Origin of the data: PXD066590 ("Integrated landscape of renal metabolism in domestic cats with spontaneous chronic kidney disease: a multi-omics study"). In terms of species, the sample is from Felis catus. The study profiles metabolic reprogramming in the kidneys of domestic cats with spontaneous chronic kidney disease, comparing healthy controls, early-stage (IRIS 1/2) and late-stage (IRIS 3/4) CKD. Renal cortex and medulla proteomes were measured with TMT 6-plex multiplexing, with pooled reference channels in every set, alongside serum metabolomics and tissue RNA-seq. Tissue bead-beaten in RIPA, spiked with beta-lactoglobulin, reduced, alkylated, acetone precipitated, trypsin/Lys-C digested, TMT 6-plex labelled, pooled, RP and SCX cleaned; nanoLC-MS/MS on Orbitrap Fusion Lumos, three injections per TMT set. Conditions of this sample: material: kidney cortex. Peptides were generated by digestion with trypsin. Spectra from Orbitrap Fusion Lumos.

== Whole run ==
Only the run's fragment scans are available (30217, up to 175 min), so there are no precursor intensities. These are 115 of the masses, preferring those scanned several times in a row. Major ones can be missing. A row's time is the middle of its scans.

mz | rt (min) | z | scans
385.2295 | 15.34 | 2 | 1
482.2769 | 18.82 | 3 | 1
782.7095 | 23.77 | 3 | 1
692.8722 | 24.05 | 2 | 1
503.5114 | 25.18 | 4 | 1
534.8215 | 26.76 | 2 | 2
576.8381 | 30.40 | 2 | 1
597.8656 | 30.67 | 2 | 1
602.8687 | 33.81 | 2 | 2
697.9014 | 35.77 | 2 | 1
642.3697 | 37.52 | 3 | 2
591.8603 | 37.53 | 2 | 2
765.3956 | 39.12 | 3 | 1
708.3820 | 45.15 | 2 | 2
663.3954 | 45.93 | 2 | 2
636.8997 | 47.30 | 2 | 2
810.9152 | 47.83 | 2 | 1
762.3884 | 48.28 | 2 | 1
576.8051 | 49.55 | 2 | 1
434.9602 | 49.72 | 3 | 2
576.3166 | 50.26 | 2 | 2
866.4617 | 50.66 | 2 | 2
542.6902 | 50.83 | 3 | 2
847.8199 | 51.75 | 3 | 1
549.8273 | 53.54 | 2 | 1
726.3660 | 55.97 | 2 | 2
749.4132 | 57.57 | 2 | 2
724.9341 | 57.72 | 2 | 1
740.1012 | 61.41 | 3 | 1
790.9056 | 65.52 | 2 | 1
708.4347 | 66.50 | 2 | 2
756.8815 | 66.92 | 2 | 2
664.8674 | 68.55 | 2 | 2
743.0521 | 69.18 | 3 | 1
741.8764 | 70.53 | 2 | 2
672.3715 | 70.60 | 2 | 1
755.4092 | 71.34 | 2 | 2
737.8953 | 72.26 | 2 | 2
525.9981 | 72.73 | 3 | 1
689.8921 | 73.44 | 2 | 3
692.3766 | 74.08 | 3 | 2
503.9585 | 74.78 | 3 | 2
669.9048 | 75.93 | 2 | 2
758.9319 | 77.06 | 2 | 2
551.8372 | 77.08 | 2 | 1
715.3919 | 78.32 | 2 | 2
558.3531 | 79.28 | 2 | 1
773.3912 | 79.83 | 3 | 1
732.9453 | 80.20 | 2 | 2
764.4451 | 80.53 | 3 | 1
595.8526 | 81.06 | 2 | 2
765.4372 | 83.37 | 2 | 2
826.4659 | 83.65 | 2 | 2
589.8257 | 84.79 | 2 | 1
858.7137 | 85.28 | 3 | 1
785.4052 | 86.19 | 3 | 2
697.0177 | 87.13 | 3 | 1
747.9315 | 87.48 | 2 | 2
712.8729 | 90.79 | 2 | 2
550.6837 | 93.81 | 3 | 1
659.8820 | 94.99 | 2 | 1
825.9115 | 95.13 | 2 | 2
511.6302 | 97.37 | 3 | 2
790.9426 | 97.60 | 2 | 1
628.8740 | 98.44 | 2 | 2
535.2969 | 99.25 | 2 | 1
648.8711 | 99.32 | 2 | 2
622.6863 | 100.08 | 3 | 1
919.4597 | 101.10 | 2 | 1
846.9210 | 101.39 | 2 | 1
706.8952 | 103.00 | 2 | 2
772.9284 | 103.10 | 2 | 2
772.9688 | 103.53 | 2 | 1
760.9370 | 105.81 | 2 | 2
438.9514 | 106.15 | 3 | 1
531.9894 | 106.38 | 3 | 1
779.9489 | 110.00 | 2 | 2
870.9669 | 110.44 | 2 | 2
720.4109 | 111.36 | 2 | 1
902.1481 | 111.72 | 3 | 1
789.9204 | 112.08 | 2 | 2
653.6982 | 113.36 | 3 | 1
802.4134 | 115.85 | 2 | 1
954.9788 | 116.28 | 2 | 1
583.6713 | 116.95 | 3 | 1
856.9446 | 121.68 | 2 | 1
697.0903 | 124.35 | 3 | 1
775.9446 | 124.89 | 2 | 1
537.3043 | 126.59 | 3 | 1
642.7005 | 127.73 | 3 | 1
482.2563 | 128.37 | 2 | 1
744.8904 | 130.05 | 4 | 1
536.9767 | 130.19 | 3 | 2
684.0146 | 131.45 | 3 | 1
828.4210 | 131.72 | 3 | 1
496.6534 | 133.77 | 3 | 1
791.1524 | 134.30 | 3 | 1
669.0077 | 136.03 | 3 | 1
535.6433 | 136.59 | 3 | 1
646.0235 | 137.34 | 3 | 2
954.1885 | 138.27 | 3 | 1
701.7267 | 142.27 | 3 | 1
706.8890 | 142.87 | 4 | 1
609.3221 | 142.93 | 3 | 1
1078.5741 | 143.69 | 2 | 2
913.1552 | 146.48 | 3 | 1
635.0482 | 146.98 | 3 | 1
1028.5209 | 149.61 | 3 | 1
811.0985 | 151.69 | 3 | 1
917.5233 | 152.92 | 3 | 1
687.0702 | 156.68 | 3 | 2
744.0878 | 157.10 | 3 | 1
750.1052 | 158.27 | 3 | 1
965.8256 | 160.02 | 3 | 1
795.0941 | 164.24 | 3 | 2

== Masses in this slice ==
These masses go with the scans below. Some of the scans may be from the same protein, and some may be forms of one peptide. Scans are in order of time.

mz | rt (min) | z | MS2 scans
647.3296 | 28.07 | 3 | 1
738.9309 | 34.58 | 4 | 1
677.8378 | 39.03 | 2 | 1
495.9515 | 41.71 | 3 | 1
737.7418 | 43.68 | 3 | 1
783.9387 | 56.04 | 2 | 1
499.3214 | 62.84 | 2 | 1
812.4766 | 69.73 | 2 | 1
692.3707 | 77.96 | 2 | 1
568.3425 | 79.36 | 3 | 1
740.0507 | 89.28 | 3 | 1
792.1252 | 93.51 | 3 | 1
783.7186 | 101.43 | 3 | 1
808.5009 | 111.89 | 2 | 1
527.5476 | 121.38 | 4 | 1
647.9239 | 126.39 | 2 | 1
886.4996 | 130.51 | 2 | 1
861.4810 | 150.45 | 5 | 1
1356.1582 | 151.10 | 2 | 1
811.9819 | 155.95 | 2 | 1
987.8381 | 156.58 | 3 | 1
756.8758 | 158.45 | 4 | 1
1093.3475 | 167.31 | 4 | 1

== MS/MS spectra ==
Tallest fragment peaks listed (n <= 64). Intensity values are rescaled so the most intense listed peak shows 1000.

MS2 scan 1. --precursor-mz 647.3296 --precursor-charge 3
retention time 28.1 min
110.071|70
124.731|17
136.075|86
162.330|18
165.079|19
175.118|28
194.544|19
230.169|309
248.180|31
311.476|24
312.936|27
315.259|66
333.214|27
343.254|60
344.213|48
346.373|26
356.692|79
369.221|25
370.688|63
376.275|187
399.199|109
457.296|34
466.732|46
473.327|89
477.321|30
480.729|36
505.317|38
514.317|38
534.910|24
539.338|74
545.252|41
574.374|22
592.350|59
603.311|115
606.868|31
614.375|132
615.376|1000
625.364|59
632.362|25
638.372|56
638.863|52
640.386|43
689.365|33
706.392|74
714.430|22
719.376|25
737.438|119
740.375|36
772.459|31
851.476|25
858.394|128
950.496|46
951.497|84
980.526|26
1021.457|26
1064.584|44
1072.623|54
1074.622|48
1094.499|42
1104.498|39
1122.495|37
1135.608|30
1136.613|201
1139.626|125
Marked peaks:
y1 +K[+229.1629]: 376.275
y2 +Y: 539.338
y3 +T: 640.386
y4 +P: 737.438
y4(2+): 369.221
y5 +N: 851.476
y6 +E: 980.526
b3 +[+229.1629]-MQN: 603.311
b4 +H: 740.375
b4(2+): 370.688
b5(2+) +G: 399.199
b6(2+) +Y: 480.729
b7(2+) +E: 545.252
a1: 333.214
imm H: 110.071
imm Y: 136.075
intact tag: 230.169
Candidates, best first: {"[+229.1629]-MQNHGYENPTYK[+229.1629]": "99%"}
Source protein: Amyloid beta precursor like protein 2 (APLP2, A0ABI7Y515)

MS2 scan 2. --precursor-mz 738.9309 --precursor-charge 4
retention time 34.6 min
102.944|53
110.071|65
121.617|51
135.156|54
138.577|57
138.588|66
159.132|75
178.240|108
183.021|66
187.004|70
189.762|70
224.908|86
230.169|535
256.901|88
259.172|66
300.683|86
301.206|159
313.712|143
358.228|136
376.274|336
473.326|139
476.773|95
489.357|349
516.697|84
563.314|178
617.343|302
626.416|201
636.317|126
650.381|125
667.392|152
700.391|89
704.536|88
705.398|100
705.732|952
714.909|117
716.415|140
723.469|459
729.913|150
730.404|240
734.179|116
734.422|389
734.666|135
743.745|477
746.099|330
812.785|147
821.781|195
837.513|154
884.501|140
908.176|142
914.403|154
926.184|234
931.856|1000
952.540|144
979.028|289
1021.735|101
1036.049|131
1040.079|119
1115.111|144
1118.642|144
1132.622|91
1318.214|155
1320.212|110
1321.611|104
Marked peaks:
y1 +K[+229.1629]: 376.274
y2 +L: 489.357
y3 +H: 626.416
y3(2+): 313.712
y4 +P: 723.469
y5 +N: 837.513
y6 +D: 952.540
y6(2+): 476.773
y13(2+): 1118.642
y13(3+): 746.099
y17(3+): 884.501
b1 +[+229.1629]-A: 301.206
b4 +TQS: 617.343
b5 +V: 716.415
b8(2+) +PK[+229.1629]E: 650.381
b9(2+) +E: 714.909
b12(3+) +VK[+229.1629]D: 667.392
b13(3+) +D: 705.732
b14(2+) +N: 1115.111
b14(3+): 743.745
b16(3+) +PH: 821.781
prec-H2O(4+): 734.179
prec-NH3(4+): 734.422
imm H: 110.071
intact tag: 230.169
prec-NH3(4+)+i: 734.666
Candidates, best first: {"[+229.1629]-ATQSVPK[+229.1629]EEVK[+229.1629]DDNPHLK[+229.1629] at M+1": "99%"}
Source protein: GrpE protein homolog (GRPEL1, A0ABI7ZW97)

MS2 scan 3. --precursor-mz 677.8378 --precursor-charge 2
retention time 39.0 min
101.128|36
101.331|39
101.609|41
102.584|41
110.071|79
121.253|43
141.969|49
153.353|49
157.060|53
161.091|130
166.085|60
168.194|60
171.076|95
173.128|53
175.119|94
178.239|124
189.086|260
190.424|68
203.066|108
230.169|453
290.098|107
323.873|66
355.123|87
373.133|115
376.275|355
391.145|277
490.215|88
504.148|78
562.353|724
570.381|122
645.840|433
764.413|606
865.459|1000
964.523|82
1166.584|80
Marked peaks:
y1 +K[+229.1629]: 376.275
y2 +W: 562.353
y4 +SD: 764.413
y5 +T: 865.459
y6 +V: 964.523
y8 +SD: 1166.584
b2 +TS: 189.086
b4 +SD: 391.145
b5 +V: 490.215
b2-H2O: 171.076
b4-H2O: 373.133
a2: 161.091
internal-SD: 203.066
internal-SSD: 290.098
intact tag: 230.169
Candidates, best first: {"TSSDVTSDWK[+229.1629]": "99%"}
Source protein: NADH-ubiquinone oxidoreductase 75 kDa subunit, mitochondrial (NDUFS1, A0ABI7ZB33)

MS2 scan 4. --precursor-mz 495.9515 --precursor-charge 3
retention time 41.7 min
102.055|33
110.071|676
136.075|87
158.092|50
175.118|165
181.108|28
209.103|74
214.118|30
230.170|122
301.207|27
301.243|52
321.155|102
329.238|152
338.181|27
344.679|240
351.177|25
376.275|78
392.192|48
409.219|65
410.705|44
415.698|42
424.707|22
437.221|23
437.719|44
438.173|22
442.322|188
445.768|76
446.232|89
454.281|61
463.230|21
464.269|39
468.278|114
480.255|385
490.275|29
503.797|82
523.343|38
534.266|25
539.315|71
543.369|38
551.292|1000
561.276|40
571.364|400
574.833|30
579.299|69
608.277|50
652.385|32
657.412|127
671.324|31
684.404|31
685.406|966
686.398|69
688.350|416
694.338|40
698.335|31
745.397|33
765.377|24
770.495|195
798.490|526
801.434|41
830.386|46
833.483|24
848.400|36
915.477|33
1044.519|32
Marked peaks:
y1 +R: 175.118
y2 +Y: 338.181
y3 +A: 409.219
y4 +A: 480.255
y5 +A: 551.292
y6 +H: 688.350
y6(2+): 344.679
y7 +L: 801.434
y8 +N: 915.477
y9 +E: 1044.519
b1 +[+229.1629]-V: 329.238
b2 +I: 442.322
b3 +E: 571.364
b4 +N: 685.406
b5 +L: 798.490
b6(2+) +H: 468.278
b7(2+) +A: 503.797
b8(2+) +A: 539.315
b9(2+) +A: 574.833
y1-NH3: 158.092
y2-NH3: 321.155
y3-NH3: 392.192
y4-NH3: 463.230
y5-NH3: 534.266
y6-NH3: 671.324
a1: 301.243
a3: 543.369
a4: 657.412
a5: 770.495
prec-NH3(3+): 490.275
internal-HA-CO: 181.108
internal-HA: 209.103
internal-AAA: 214.118
internal-HAAA: 351.177
imm E: 102.055
imm H: 110.071
imm Y: 136.075
intact tag: 230.170
Candidates, best first: {"[+229.1629]-VIENLHAAAYR": "99%"}
Source protein: Ubiquinol-cytochrome c reductase core protein 2 (UQCRC2, A0ABI7YQ76)

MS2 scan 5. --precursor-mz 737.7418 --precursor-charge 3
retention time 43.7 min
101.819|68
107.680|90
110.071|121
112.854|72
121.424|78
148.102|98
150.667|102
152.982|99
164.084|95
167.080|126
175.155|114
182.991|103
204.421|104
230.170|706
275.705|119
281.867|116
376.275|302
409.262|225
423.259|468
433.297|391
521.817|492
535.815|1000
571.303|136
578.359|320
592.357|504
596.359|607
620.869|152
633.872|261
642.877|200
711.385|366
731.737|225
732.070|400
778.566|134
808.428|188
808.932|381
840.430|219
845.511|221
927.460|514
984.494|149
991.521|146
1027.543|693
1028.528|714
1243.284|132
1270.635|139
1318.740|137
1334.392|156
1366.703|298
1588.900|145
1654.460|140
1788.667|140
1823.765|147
Marked peaks:
y1 +K[+229.1629]: 376.275
y2 +G: 433.297
y3 +Y: 596.359
y4 +D: 711.385
y5 +E: 840.430
y6 +S: 927.460
y8(2+) +LT: 571.303
y10 +PQ: 1366.703
b3 +[+229.1629]-EK[+229.1629]E: 845.511
b3(2+): 423.259
b5(2+) +PQ: 535.815
b6(2+) +L: 592.357
b7(2+) +T: 642.877
b10(2+) +SED: 808.428
b7-H2O(2+): 633.872
prec-H2O(3+): 731.737
prec-NH3(3+): 732.070
intact tag: 230.170
Candidates, best first: {"[+229.1629]-EK[+229.1629]EPQLTSEDYGK[+229.1629]": "99%"}
Source protein: Spectrin alpha, erythrocytic 1 (SPTA1, A0ABI7X200)

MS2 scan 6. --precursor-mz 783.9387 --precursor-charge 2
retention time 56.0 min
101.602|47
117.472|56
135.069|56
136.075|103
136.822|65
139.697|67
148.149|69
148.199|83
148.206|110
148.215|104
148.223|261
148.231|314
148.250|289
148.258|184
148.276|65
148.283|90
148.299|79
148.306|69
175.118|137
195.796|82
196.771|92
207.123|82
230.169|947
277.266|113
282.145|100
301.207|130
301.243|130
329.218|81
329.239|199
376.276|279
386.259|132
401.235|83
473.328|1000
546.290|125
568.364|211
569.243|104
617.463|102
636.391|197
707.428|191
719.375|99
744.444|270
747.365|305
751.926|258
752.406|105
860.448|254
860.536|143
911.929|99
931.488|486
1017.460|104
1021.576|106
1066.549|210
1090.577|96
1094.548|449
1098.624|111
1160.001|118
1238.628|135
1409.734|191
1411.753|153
Marked peaks:
y1 +K[+229.1629]: 376.276
y2 +P: 473.328
y3 +Y: 636.391
y4 +A: 707.428
y9: 1238.628
b1 +[+229.1629]-V: 329.239
b2 +G: 386.259
b3 +C[+57.0215]: 546.290
b5 +SN: 747.365
b6 +I: 860.448
b7 +A: 931.488
b8 +Y: 1094.548
a1: 301.243
a8: 1066.549
imm Y: 136.075
intact tag: 230.169
Candidates, best first: {"[+229.1629]-VGC[+57.0215]SNIAYPK[+229.1629]": "99%"}
Source protein: Solute carrier family 5 member 9 (SLC5A9, A0ABI7YG00)

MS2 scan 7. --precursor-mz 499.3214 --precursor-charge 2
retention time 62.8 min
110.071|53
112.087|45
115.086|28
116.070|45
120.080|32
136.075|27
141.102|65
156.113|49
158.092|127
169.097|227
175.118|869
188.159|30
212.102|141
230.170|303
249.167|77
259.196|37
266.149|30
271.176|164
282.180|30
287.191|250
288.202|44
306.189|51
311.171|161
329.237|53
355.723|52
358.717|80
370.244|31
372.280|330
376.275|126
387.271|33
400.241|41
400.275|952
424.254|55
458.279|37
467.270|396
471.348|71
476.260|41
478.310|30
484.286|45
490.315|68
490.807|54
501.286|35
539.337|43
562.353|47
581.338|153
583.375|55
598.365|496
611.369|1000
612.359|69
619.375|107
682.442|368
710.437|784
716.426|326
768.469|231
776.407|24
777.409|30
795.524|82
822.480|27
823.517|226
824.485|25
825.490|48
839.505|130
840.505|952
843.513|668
Marked peaks:
y1 +R: 175.118
y2 +L: 288.202
y3 +V: 387.271
y5 +PN: 598.365
b1 +[+229.1629]-G: 287.191
b2 +I: 400.275
b4 +PN: 611.369
b5 +V: 710.437
b6 +L: 823.517
y1-NH3: 158.092
y2-NH3: 271.176
y3-NH3: 370.244
y4-NH3: 484.286
y5-NH3: 581.338
a1: 259.196
a2: 372.280
a4: 583.375
a5: 682.442
a6: 795.524
prec-H2O(2+): 490.315
prec-NH3(2+): 490.807
internal-PN: 212.102
internal-PNV: 311.171
internal-IPNV: 424.254
imm R-NH3: 112.087
intact tag: 230.170
Candidates, best first: {"[+229.1629]-GIPNVLR": "95%"}
Source protein: Cytochrome b-c1 complex subunit 8 (UQCRQ, A0ABI7XWJ0)

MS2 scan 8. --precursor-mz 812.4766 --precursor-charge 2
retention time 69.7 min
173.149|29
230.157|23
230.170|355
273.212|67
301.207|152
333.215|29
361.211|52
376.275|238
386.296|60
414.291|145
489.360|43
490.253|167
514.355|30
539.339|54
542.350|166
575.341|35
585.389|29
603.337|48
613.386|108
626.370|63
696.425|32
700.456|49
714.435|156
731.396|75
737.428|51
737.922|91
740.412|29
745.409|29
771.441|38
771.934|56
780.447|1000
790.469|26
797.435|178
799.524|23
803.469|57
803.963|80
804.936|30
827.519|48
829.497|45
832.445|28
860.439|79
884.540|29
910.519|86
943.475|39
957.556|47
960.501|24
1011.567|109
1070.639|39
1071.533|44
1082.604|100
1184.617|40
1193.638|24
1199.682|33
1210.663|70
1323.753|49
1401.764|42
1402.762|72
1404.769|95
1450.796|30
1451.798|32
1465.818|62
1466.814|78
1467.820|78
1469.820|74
Marked peaks:
y1 +K[+229.1629]: 376.275
y2 +Y: 539.339
y3 +S: 626.370
y4 +N: 740.412
y5 +G: 797.435
y6 +I: 910.519
y7 +T: 1011.567
y8 +A: 1082.604
y9 +Q: 1210.663
y10 +L: 1323.753
b1 +[+229.1629]-A: 301.207
b2 +L: 414.291
b3 +Q: 542.350
b4 +A: 613.386
b5 +T: 714.435
b6 +I: 827.519
b7 +G: 884.540
y9-NH3: 1193.638
b5-H2O: 696.425
a1: 273.212
a2: 386.296
a3: 514.355
a4: 585.389
a6: 799.524
prec-H2O(2+): 803.469
prec-NH3(2+): 803.963
intact tag: 230.170
Candidates, best first: {"[+229.1629]-ALQATIGNSYK[+229.1629]": "99%"}
Source protein: Lysosome-associated membrane glycoprotein 1 (LAMP1, A0ABI8A9Y9)

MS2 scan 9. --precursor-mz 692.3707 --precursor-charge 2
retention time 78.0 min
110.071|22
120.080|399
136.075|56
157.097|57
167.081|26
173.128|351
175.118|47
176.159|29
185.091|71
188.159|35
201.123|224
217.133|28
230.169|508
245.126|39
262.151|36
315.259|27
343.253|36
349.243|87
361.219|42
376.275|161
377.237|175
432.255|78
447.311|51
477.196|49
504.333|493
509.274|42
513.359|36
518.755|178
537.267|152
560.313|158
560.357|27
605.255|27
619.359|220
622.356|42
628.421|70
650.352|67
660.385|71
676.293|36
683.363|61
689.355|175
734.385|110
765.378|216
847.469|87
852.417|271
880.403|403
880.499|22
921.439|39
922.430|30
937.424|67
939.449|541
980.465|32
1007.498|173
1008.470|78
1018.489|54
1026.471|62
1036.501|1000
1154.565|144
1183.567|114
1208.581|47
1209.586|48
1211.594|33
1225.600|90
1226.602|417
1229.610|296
Marked peaks: none
Candidates, best first: none found

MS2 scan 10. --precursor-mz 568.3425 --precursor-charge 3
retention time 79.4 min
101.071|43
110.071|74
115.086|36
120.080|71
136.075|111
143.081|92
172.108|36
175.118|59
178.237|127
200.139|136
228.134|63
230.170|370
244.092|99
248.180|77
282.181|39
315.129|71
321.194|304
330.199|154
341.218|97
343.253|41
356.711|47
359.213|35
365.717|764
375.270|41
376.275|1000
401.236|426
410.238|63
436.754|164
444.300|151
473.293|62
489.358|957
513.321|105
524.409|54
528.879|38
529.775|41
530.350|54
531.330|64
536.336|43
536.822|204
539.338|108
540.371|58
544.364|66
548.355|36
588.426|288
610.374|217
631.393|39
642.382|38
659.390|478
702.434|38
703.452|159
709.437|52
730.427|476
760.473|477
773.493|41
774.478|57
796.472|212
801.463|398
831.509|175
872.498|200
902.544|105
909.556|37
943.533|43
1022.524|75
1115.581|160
Marked peaks:
y1 +K[+229.1629]: 376.275
y2 +I: 489.358
y3 +V: 588.426
y4 +D: 703.452
y5 +G: 760.473
y6 +A: 831.509
y7 +A: 902.544
b2 +[+229.1629]-TI: 444.300
b3 +S: 531.330
b4 +Q: 659.390
b5 +A: 730.427
b6 +A: 801.463
b7 +A: 872.498
b8 +A: 943.533
b10 +GD: 1115.581
b3-H2O: 513.321
a4: 631.393
a5: 702.434
internal-AA-CO: 115.086
internal-AA: 143.081
internal-AGD: 244.092
internal-AAGD: 315.129
imm Q: 101.071
intact tag: 230.170
Candidates, best first: {"[+229.1629]-TISQAAAAGDVIK[+229.1629]": "98%"}
Source protein: Ubiquinol-cytochrome c reductase core protein 2 (UQCRC2, A0ABI7YQ76)

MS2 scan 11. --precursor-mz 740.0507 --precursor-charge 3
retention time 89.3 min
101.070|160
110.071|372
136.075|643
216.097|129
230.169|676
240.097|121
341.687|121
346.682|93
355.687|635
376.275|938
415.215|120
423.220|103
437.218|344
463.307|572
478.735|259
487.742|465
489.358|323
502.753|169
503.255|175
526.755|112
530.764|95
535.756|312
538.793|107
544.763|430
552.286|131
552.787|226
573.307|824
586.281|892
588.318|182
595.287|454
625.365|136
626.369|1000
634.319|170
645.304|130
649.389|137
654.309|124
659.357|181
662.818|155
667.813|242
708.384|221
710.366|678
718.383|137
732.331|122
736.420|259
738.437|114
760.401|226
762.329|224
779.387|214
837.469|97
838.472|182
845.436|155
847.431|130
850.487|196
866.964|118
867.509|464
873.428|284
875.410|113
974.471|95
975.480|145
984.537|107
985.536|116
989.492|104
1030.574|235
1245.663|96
Marked peaks: none
Candidates, best first: no peptide assigned
Several fragments fit a peptide of similar m/z: [+229.1629]-VGSDATSQQEFTSC[+57.0215]LK[+229.1629], 3+, precursor 739.38. Ions: y1 376.275, y2 489.358, b4 588.318, y3 649.389, b5 659.357, y4 736.420, b6 760.401, y5 837.469, b7 847.431, y6 984.537

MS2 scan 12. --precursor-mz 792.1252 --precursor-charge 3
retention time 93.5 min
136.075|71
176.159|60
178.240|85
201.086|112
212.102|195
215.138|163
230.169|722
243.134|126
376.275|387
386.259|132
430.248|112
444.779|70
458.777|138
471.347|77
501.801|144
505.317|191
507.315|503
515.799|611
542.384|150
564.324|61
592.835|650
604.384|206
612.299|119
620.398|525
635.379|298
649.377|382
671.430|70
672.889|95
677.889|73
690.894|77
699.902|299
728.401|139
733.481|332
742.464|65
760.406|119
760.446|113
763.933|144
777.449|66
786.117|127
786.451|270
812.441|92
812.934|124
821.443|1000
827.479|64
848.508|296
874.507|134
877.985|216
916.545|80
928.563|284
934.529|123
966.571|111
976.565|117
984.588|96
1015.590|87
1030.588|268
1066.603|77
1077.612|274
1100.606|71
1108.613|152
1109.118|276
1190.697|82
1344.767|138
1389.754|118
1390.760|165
Marked peaks:
y1 +K[+229.1629]: 376.275
y2 +M: 507.315
y3 +I: 620.398
y4 +I: 733.481
y5 +D: 848.508
y6 +Q: 976.565
y7 +T: 1077.612
y8 +L: 1190.697
y10 +PG: 1344.767
y10(2+): 672.889
b2 +[+229.1629]-AE: 430.248
b4 +K[+229.1629]E: 916.545
b4(2+): 458.777
b5 +N: 1030.588
b5(2+): 515.799
b6(2+) +P: 564.324
b7(2+) +G: 592.835
b8(2+) +L: 649.377
b9(2+) +T: 699.902
b10(2+) +Q: 763.933
b11(2+) +D: 821.443
b12(2+) +I: 877.985
b13(2+) +I: 934.529
b9-H2O(2+): 690.894
b11-H2O(2+): 812.441
b11-NH3(2+): 812.934
prec-H2O(3+): 786.117
prec-NH3(3+): 786.451
internal-NP: 212.102
internal-LT: 215.138
internal-PGLTQD: 612.299
intact tag: 230.169
Candidates, best first: {"[+229.1629]-AEK[+229.1629]ENPGLTQDIIMK[+229.1629]": "99%"}
Source protein: Programmed cell death protein 10 dimerisation domain-containing protein (PDCD10, A0ABI7WU57)

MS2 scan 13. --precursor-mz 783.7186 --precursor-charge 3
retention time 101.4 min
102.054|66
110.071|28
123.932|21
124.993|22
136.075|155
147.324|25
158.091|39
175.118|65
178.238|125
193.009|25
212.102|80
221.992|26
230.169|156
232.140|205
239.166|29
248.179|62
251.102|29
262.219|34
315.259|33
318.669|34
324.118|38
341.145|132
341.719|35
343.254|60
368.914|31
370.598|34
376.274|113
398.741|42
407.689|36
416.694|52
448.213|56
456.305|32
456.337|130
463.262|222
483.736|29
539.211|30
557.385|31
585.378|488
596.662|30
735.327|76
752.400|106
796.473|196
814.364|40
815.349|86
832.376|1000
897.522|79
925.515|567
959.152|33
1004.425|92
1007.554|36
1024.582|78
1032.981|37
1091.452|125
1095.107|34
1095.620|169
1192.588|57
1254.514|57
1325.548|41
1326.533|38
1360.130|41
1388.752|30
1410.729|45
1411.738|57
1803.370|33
Marked peaks:
y1 +R: 175.118
y2 +G: 232.140
y4 +TD: 448.213
y7 +GTE: 735.327
y8 +P: 832.376
y8(2+): 416.694
y10 +GD: 1004.425
y11 +S: 1091.452
y12 +Y: 1254.514
y13 +A: 1325.548
b1 +[+229.1629]-I: 343.254
b2 +I: 456.337
b3 +E: 585.378
b5 +PN: 796.473
b6 +E: 925.515
b7 +V: 1024.582
b8 +A: 1095.620
y1-NH3: 158.091
y8-H2O: 814.364
y8-NH3: 815.349
y8-H2O(2+): 407.689
b7-NH3: 1007.554
a1: 315.259
a3: 557.385
a6: 897.522
internal-PN: 212.102
internal-YS: 251.102
internal-EPN: 341.145
imm E: 102.054
imm Y: 136.075
intact tag: 230.169
Candidates, best first: {"[+229.1629]-IIEPNEVAYSGDPGTETDGR": "99%"}
Source protein: X-prolyl aminopeptidase 1 (XPNPEP1, A0ABI7W044)

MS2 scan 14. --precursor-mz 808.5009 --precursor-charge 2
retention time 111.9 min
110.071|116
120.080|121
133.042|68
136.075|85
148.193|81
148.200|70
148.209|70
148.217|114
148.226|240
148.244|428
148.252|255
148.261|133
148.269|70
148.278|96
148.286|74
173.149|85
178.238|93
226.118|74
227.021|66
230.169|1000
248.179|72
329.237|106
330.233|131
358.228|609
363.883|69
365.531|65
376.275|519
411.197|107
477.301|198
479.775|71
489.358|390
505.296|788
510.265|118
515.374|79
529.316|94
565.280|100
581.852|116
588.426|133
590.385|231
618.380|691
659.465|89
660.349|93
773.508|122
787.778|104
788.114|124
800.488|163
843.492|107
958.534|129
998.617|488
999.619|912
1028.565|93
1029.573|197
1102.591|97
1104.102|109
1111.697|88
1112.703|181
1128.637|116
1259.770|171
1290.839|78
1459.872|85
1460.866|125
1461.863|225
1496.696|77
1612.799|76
Marked peaks:
y1 +K[+229.1629]: 376.275
y2 +L: 489.358
y3 +V: 588.426
y4 +A: 659.465
y5 +N: 773.508
y7 +PQ: 998.617
y8 +L: 1111.697
b1 +[+229.1629]-Q: 358.228
b2 +F: 505.296
b3 +L: 618.380
b5 +PQ: 843.492
b7 +NA: 1028.565
a1: 330.233
a2: 477.301
a3: 590.385
internal-PQNA: 411.197
internal-PQNAV: 510.265
imm F: 120.080
intact tag: 230.169
Candidates, best first: {"[+229.1629]-QFLPQNAVLK[+229.1629]": "99%"}
Source protein: Lipase A, lysosomal acid type (LIPA, A0ABI7WC50)

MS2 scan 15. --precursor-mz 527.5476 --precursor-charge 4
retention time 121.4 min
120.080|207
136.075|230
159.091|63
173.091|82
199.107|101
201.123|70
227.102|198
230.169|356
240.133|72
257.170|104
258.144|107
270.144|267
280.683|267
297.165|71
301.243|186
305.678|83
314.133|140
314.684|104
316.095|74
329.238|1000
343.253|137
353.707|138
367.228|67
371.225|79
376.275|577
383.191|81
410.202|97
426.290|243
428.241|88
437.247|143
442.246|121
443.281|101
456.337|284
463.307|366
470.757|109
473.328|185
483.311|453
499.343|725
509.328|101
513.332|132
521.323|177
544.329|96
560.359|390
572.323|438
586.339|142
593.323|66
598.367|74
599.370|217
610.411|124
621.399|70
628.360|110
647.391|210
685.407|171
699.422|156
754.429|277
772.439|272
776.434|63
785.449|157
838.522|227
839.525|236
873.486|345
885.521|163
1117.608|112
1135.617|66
Marked peaks:
y1 +K[+229.1629]: 376.275
y2 +S: 463.307
y3 +P: 560.359
y3(2+): 280.683
y4 +S: 647.391
y5 +E: 776.434
y6 +P: 873.486
y6(2+): 437.247
b1 +[+229.1629]-V: 329.238
b2 +N: 443.281
b3 +E: 572.323
b4 +L: 685.407
b5 +S: 772.439
b6 +L: 885.521
b8 +YS: 1135.617
y6-H2O(2+): 428.241
b5-H2O: 754.429
b8-H2O: 1117.608
a1: 301.243
a3: 544.329
internal-PE-CO: 199.107
internal-LS: 201.123
internal-PE: 227.102
internal-PES: 314.133
imm Y: 136.075
intact tag: 230.169
Candidates, best first: {"[+229.1629]-VNELSLYSVPESPSK[+229.1629]": "99%"}
Source protein: MICOS complex subunit (APOO, A0ABI7VXA9)

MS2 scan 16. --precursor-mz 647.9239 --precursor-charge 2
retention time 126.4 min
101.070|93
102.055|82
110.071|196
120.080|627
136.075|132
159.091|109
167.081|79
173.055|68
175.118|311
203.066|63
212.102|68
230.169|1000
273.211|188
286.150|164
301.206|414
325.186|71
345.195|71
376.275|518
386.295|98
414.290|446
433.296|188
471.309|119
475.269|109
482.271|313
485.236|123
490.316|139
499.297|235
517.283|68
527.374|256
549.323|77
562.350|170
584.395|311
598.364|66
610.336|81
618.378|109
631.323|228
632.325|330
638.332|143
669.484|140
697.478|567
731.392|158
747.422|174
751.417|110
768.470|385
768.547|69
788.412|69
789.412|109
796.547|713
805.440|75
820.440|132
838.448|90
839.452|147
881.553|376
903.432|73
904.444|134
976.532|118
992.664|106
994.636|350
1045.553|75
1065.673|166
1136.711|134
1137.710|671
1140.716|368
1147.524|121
Marked peaks:
y1 +R: 175.118
y4 +PVQ: 499.297
y5 +V: 598.364
y7 +GL: 768.470
y8 +L: 881.553
y9 +L: 994.636
b1 +[+229.1629]-A: 301.206
b2 +L: 414.290
b3 +L: 527.374
b4 +G: 584.395
b5 +L: 697.478
b6 +V: 796.547
b8 +PV: 992.664
y2-NH3: 286.150
y4-NH3: 482.271
a1: 273.211
a2: 386.295
a5: 669.484
a6: 768.547
internal-PVQ: 325.186
imm Q: 101.070
intact tag: 230.169
Candidates, best first: {"[+229.1629]-ALLGLVPVQR": "99%"}
Source protein: Anion exchange protein (SLC4A1, A0ABI7ZBZ1)

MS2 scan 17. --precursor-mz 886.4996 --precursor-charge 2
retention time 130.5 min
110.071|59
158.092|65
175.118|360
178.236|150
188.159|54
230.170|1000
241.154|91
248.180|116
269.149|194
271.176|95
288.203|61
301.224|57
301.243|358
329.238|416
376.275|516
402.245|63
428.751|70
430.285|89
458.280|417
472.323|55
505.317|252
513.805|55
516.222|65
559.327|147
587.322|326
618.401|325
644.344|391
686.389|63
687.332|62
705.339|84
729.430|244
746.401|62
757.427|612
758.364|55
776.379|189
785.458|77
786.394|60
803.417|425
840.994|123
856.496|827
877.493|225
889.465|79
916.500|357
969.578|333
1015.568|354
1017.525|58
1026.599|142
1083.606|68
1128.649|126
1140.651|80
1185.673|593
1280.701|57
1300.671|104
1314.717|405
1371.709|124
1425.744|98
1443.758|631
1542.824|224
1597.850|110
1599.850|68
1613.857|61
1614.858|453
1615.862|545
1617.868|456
Marked peaks:
y1 +R: 175.118
y2 +L: 288.203
y4 +AL: 472.323
y7 +GGC[+57.0215]: 746.401
y8 +G: 803.417
y9 +L: 916.500
y10 +V: 1015.568
y11 +I: 1128.649
y12 +G: 1185.673
y13 +E: 1314.717
y14 +E: 1443.758
b1 +[+229.1629]-V: 329.238
b2 +E: 458.280
b3 +E: 587.322
b4 +G: 644.344
b5 +I: 757.427
b6 +V: 856.496
b7 +L: 969.578
b8 +G: 1026.599
b10 +GG: 1140.651
b11 +C[+57.0215]: 1300.671
b12 +A: 1371.709
y1-NH3: 158.092
y2-NH3: 271.176
y8-NH3: 786.394
y14-H2O: 1425.744
a1: 301.243
a2: 430.285
a3: 559.327
a5: 729.430
prec-H2O(2+): 877.493
intact tag: 230.170
Candidates, best first: {"[+229.1629]-VEEGIVLGGGC[+57.0215]ALLR": "99%"}
Source protein: 60 kDa heat shock protein, mitochondrial (A0ABI7YC12)

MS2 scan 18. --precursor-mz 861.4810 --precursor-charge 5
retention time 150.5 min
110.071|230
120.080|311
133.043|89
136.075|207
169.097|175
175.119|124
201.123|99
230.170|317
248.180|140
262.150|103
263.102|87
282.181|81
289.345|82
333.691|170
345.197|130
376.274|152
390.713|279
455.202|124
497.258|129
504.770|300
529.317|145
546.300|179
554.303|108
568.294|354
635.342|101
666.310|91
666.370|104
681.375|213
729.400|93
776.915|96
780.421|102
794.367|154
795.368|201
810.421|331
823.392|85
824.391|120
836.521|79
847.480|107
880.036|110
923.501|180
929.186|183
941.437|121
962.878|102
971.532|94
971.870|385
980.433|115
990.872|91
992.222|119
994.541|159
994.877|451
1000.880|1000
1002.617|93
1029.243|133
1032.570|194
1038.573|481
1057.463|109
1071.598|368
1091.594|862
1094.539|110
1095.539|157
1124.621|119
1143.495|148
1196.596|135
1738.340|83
Marked peaks:
y1 +R: 175.119
y4 +NAH: 497.258
y5 +A: 568.294
y6 +I: 681.375
y7 +E: 810.421
y8 +L: 923.501
y9 +A: 994.541
y10 +P: 1091.594
y10(2+): 546.300
b3 +[+229.1629]-C[+57.0215]EF: 666.310
b4 +Q: 794.367
b6 +DA: 980.433
b7 +Y: 1143.495
b18(3+): 929.186
b19(3+) +Q: 971.870
b20(3+) +S: 1000.880
b21(3+) +I: 1038.573
b22(3+) +V: 1071.598
internal-PA: 169.097
internal-LS: 201.123
internal-PAL: 282.181
imm H: 110.071
imm F: 120.080
imm C(cam): 133.043
imm Y: 136.075
intact tag: 230.170
Candidates, best first: {"[+229.1629]-C[+57.0215]EFQDAYVLLSEK[+229.1629]K[+229.1629]ISSVQSIVPALEIANAHR": "99%"}
Source protein: 60 kDa heat shock protein, mitochondrial (A0ABI7YC12)

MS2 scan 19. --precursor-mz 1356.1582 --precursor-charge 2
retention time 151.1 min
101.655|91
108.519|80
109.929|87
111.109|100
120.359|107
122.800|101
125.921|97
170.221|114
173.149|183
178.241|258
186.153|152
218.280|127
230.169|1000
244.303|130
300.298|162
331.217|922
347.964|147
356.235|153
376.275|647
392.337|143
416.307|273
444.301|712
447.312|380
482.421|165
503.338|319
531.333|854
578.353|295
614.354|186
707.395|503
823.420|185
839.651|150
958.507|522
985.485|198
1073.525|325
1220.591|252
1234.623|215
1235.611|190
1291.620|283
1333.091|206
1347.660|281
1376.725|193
Marked peaks:
y1 +K[+229.1629]: 376.275
y2 +A: 447.312
y3 +M: 578.353
y4 +E: 707.395
y6 +YD: 985.485
b1 +[+229.1629]-T: 331.217
b2 +L: 444.301
b3 +S: 531.333
b7: 958.507
b9 +EF: 1234.623
a2: 416.307
a3: 503.338
intact tag: 230.169
Candidates, best first: {"[+229.1629]-TLSPSQDEFWAFSYDEMAK[+229.1629] at M+1": "99%"}
Source protein: Lipase A, lysosomal acid type (LIPA, A0ABI7WC50)

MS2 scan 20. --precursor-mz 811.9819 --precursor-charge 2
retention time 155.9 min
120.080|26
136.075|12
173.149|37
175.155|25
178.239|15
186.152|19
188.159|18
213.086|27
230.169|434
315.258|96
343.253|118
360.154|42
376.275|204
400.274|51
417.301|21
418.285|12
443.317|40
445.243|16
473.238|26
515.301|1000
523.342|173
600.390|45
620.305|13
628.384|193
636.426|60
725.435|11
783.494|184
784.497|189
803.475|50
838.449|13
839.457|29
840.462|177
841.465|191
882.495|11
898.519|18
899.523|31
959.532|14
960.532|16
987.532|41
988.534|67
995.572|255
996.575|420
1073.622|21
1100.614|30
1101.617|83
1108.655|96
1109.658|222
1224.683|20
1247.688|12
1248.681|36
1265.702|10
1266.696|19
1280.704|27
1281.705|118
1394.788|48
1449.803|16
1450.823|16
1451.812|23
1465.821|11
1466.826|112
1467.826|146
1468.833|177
Marked peaks:
y1 +K[+229.1629]: 376.275
y2 +F: 523.342
y3 +L: 636.426
y4 +F: 783.494
y5 +D: 898.519
y6 +P: 995.572
y7 +I: 1108.655
y9 +GD: 1280.704
b1 +[+229.1629]-L: 343.253
b2 +G: 400.274
b3 +D: 515.301
b4 +I: 628.384
b5 +P: 725.435
b6 +D: 840.462
b7 +F: 987.532
b8 +L: 1100.614
b9 +F: 1247.688
a1: 315.258
a4: 600.390
a7: 959.532
internal-PD: 213.086
internal-PDF: 360.154
internal-IPDF: 473.238
internal-PDFLF: 620.305
imm F: 120.080
intact tag: 230.169
b6+i: 841.465
a7+i: 960.532
Candidates, best first: {"[+229.1629]-LGDIPDFLFK[+229.1629]": "99%"}
Source protein: Lipase A, lysosomal acid type (LIPA, A0ABI7WC50)

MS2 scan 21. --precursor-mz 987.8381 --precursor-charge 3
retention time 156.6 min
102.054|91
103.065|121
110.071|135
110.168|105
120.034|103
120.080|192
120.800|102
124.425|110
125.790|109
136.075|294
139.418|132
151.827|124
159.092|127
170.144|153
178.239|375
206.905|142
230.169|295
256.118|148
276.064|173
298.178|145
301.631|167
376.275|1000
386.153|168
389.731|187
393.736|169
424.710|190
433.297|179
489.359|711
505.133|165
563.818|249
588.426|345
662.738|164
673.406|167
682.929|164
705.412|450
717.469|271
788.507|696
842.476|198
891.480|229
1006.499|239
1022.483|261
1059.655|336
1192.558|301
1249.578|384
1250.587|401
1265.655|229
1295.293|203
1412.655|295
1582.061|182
Marked peaks:
y1 +K[+229.1629]: 376.275
y2 +I: 489.359
y3 +V: 588.426
y4 +E: 717.469
y5 +A: 788.507
y8 +TAV: 1059.655
b5: 705.412
b7 +GE: 891.480
b8 +D: 1006.499
b10 +AD: 1192.558
b11 +G: 1249.578
b12 +Y: 1412.655
internal-C[+57.0215]D: 276.064
imm E: 102.054
imm F: 120.080
imm Y: 136.075
intact tag: 230.169
b11+i: 1250.587
Candidates, best first: {"[+229.1629]-LASGFGEDADGYC[+57.0215]DTITAVAEVIK[+229.1629] at M+1": "99%"}
Source protein: Exocyst complex component 3 (EXOC3, A0ABI7VQD9)

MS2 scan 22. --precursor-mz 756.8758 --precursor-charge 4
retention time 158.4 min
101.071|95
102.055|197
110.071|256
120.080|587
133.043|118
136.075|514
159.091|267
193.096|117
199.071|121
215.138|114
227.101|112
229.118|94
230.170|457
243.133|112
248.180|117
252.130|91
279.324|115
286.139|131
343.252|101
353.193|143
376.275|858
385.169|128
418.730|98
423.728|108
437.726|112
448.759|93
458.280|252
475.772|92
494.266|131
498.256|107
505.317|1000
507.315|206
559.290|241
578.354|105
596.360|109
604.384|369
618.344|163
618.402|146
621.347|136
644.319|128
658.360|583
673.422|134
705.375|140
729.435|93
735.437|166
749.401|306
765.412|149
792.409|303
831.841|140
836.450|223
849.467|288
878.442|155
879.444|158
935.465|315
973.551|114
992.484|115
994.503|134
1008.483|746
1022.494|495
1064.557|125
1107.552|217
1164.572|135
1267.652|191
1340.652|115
Marked peaks:
y1 +K[+229.1629]: 376.275
y2 +E: 505.317
y3 +V: 604.384
y5 +NM: 849.467
y9: 1267.652
b1 +[+229.1629]-I: 343.252
b3 +M[+15.9949]Q: 618.344
b4 +S: 705.375
b5 +S: 792.409
b6 +S: 879.444
b7 +E: 1008.483
b8 +V: 1107.552
b9 +G: 1164.572
internal-EV: 229.118
internal-EVG: 286.139
imm Q: 101.071
imm E: 102.055
imm F: 120.080
imm Y: 136.075
intact tag: 230.170
Candidates, best first: {"[+229.1629]-IM[+15.9949]QSSSEVGYDAMLGDFVNMVEK[+229.1629]": "99%"}
Source protein: 60 kDa heat shock protein, mitochondrial (A0ABI7YC12)

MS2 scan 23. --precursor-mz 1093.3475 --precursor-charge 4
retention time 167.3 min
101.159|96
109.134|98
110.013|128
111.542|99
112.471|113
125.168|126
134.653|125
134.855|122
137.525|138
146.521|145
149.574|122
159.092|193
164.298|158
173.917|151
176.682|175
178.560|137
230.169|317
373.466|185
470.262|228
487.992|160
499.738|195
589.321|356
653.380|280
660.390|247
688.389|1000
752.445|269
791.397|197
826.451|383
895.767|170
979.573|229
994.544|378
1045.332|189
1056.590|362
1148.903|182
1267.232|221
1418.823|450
Marked peaks:
y3 +YNK[+229.1629]: 653.380
y4 +V: 752.445
y6 +NL: 979.573
y10: 1418.823
b3 +[+229.1629]-DML: 589.321
b4 +V: 688.389
b8: 1056.590
a4: 660.390
internal-QDLL: 470.262
imm W: 159.092
intact tag: 230.169
Candidates, best first: {"[+229.1629]-DMLVPTAVWSGGQDLLADVNDVSILLPQITNLVYNK[+229.1629]": "60%"}
Source protein: Lipase A, lysosomal acid type (LIPA, A0ABI7WC50), if the peptide is right

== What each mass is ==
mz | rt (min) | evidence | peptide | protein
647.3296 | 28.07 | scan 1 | [+229.1629]-MQNHGYENPTYK[+229.1629] | APLP2
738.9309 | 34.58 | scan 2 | [+229.1629]-ATQSVPK[+229.1629]EEVK[+229.1629]DDNPHLK[+229.1629] at M+1 | GRPEL1
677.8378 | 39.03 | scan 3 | TSSDVTSDWK[+229.1629] | NDUFS1
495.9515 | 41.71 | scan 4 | [+229.1629]-VIENLHAAAYR | UQCRC2
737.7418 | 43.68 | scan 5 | [+229.1629]-EK[+229.1629]EPQLTSEDYGK[+229.1629] | SPTA1
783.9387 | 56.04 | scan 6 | [+229.1629]-VGC[+57.0215]SNIAYPK[+229.1629] | SLC5A9
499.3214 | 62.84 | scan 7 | [+229.1629]-GIPNVLR | UQCRQ
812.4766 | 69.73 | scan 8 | [+229.1629]-ALQATIGNSYK[+229.1629] | LAMP1
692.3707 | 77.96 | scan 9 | unknown | -
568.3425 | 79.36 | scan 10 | [+229.1629]-TISQAAAAGDVIK[+229.1629] | UQCRC2
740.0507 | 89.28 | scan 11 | unknown | -
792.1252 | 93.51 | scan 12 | [+229.1629]-AEK[+229.1629]ENPGLTQDIIMK[+229.1629] | PDCD10
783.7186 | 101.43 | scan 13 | [+229.1629]-IIEPNEVAYSGDPGTETDGR | XPNPEP1
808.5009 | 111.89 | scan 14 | [+229.1629]-QFLPQNAVLK[+229.1629] | LIPA
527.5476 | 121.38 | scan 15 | [+229.1629]-VNELSLYSVPESPSK[+229.1629] | APOO
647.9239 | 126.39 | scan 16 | [+229.1629]-ALLGLVPVQR | SLC4A1
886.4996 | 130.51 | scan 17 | [+229.1629]-VEEGIVLGGGC[+57.0215]ALLR | 60 kDa heat shock protein, mitochondrial (A0ABI7YC12)
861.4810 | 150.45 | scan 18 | [+229.1629]-C[+57.0215]EFQDAYVLLSEK[+229.1629]K[+229.1629]ISSVQSIVPALEIANAHR | 60 kDa heat shock protein, mitochondrial (A0ABI7YC12)
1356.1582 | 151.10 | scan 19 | [+229.1629]-TLSPSQDEFWAFSYDEMAK[+229.1629] at M+1 | LIPA
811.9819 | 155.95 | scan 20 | [+229.1629]-LGDIPDFLFK[+229.1629] | LIPA
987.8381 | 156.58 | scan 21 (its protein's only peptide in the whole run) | [+229.1629]-LASGFGEDADGYC[+57.0215]DTITAVAEVIK[+229.1629] at M+1 | EXOC3 (rests on one peptide)
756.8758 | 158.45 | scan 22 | [+229.1629]-IM[+15.9949]QSSSEVGYDAMLGDFVNMVEK[+229.1629] | 60 kDa heat shock protein, mitochondrial (A0ABI7YC12)
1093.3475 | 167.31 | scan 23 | [+229.1629]-DMLVPTAVWSGGQDLLADVNDVSILLPQITNLVYNK[+229.1629] (uncertain) | LIPA, if the peptide is right

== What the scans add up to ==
- Scans 4 and 10: 2 peptides of Ubiquinol-cytochrome c reductase core protein 2 (UQCRC2, A0ABI7YQ76). These scans cover residues 173-183 and 340-352 of its 453 residues.
- Scans 14, 19 and 20: 3 peptides of Lipase A, lysosomal acid type (LIPA, A0ABI7WC50). These scans cover residues 257-275, 342-351 and 358-367 of its 517 residues. Scan 23 may belong here too.
- Scans 17, 18 and 22: 3 peptides of 60 kDa heat shock protein, mitochondrial (A0ABI7YC12). These scans cover residues 227-258, 422-436 and 484-506 of its 563 residues.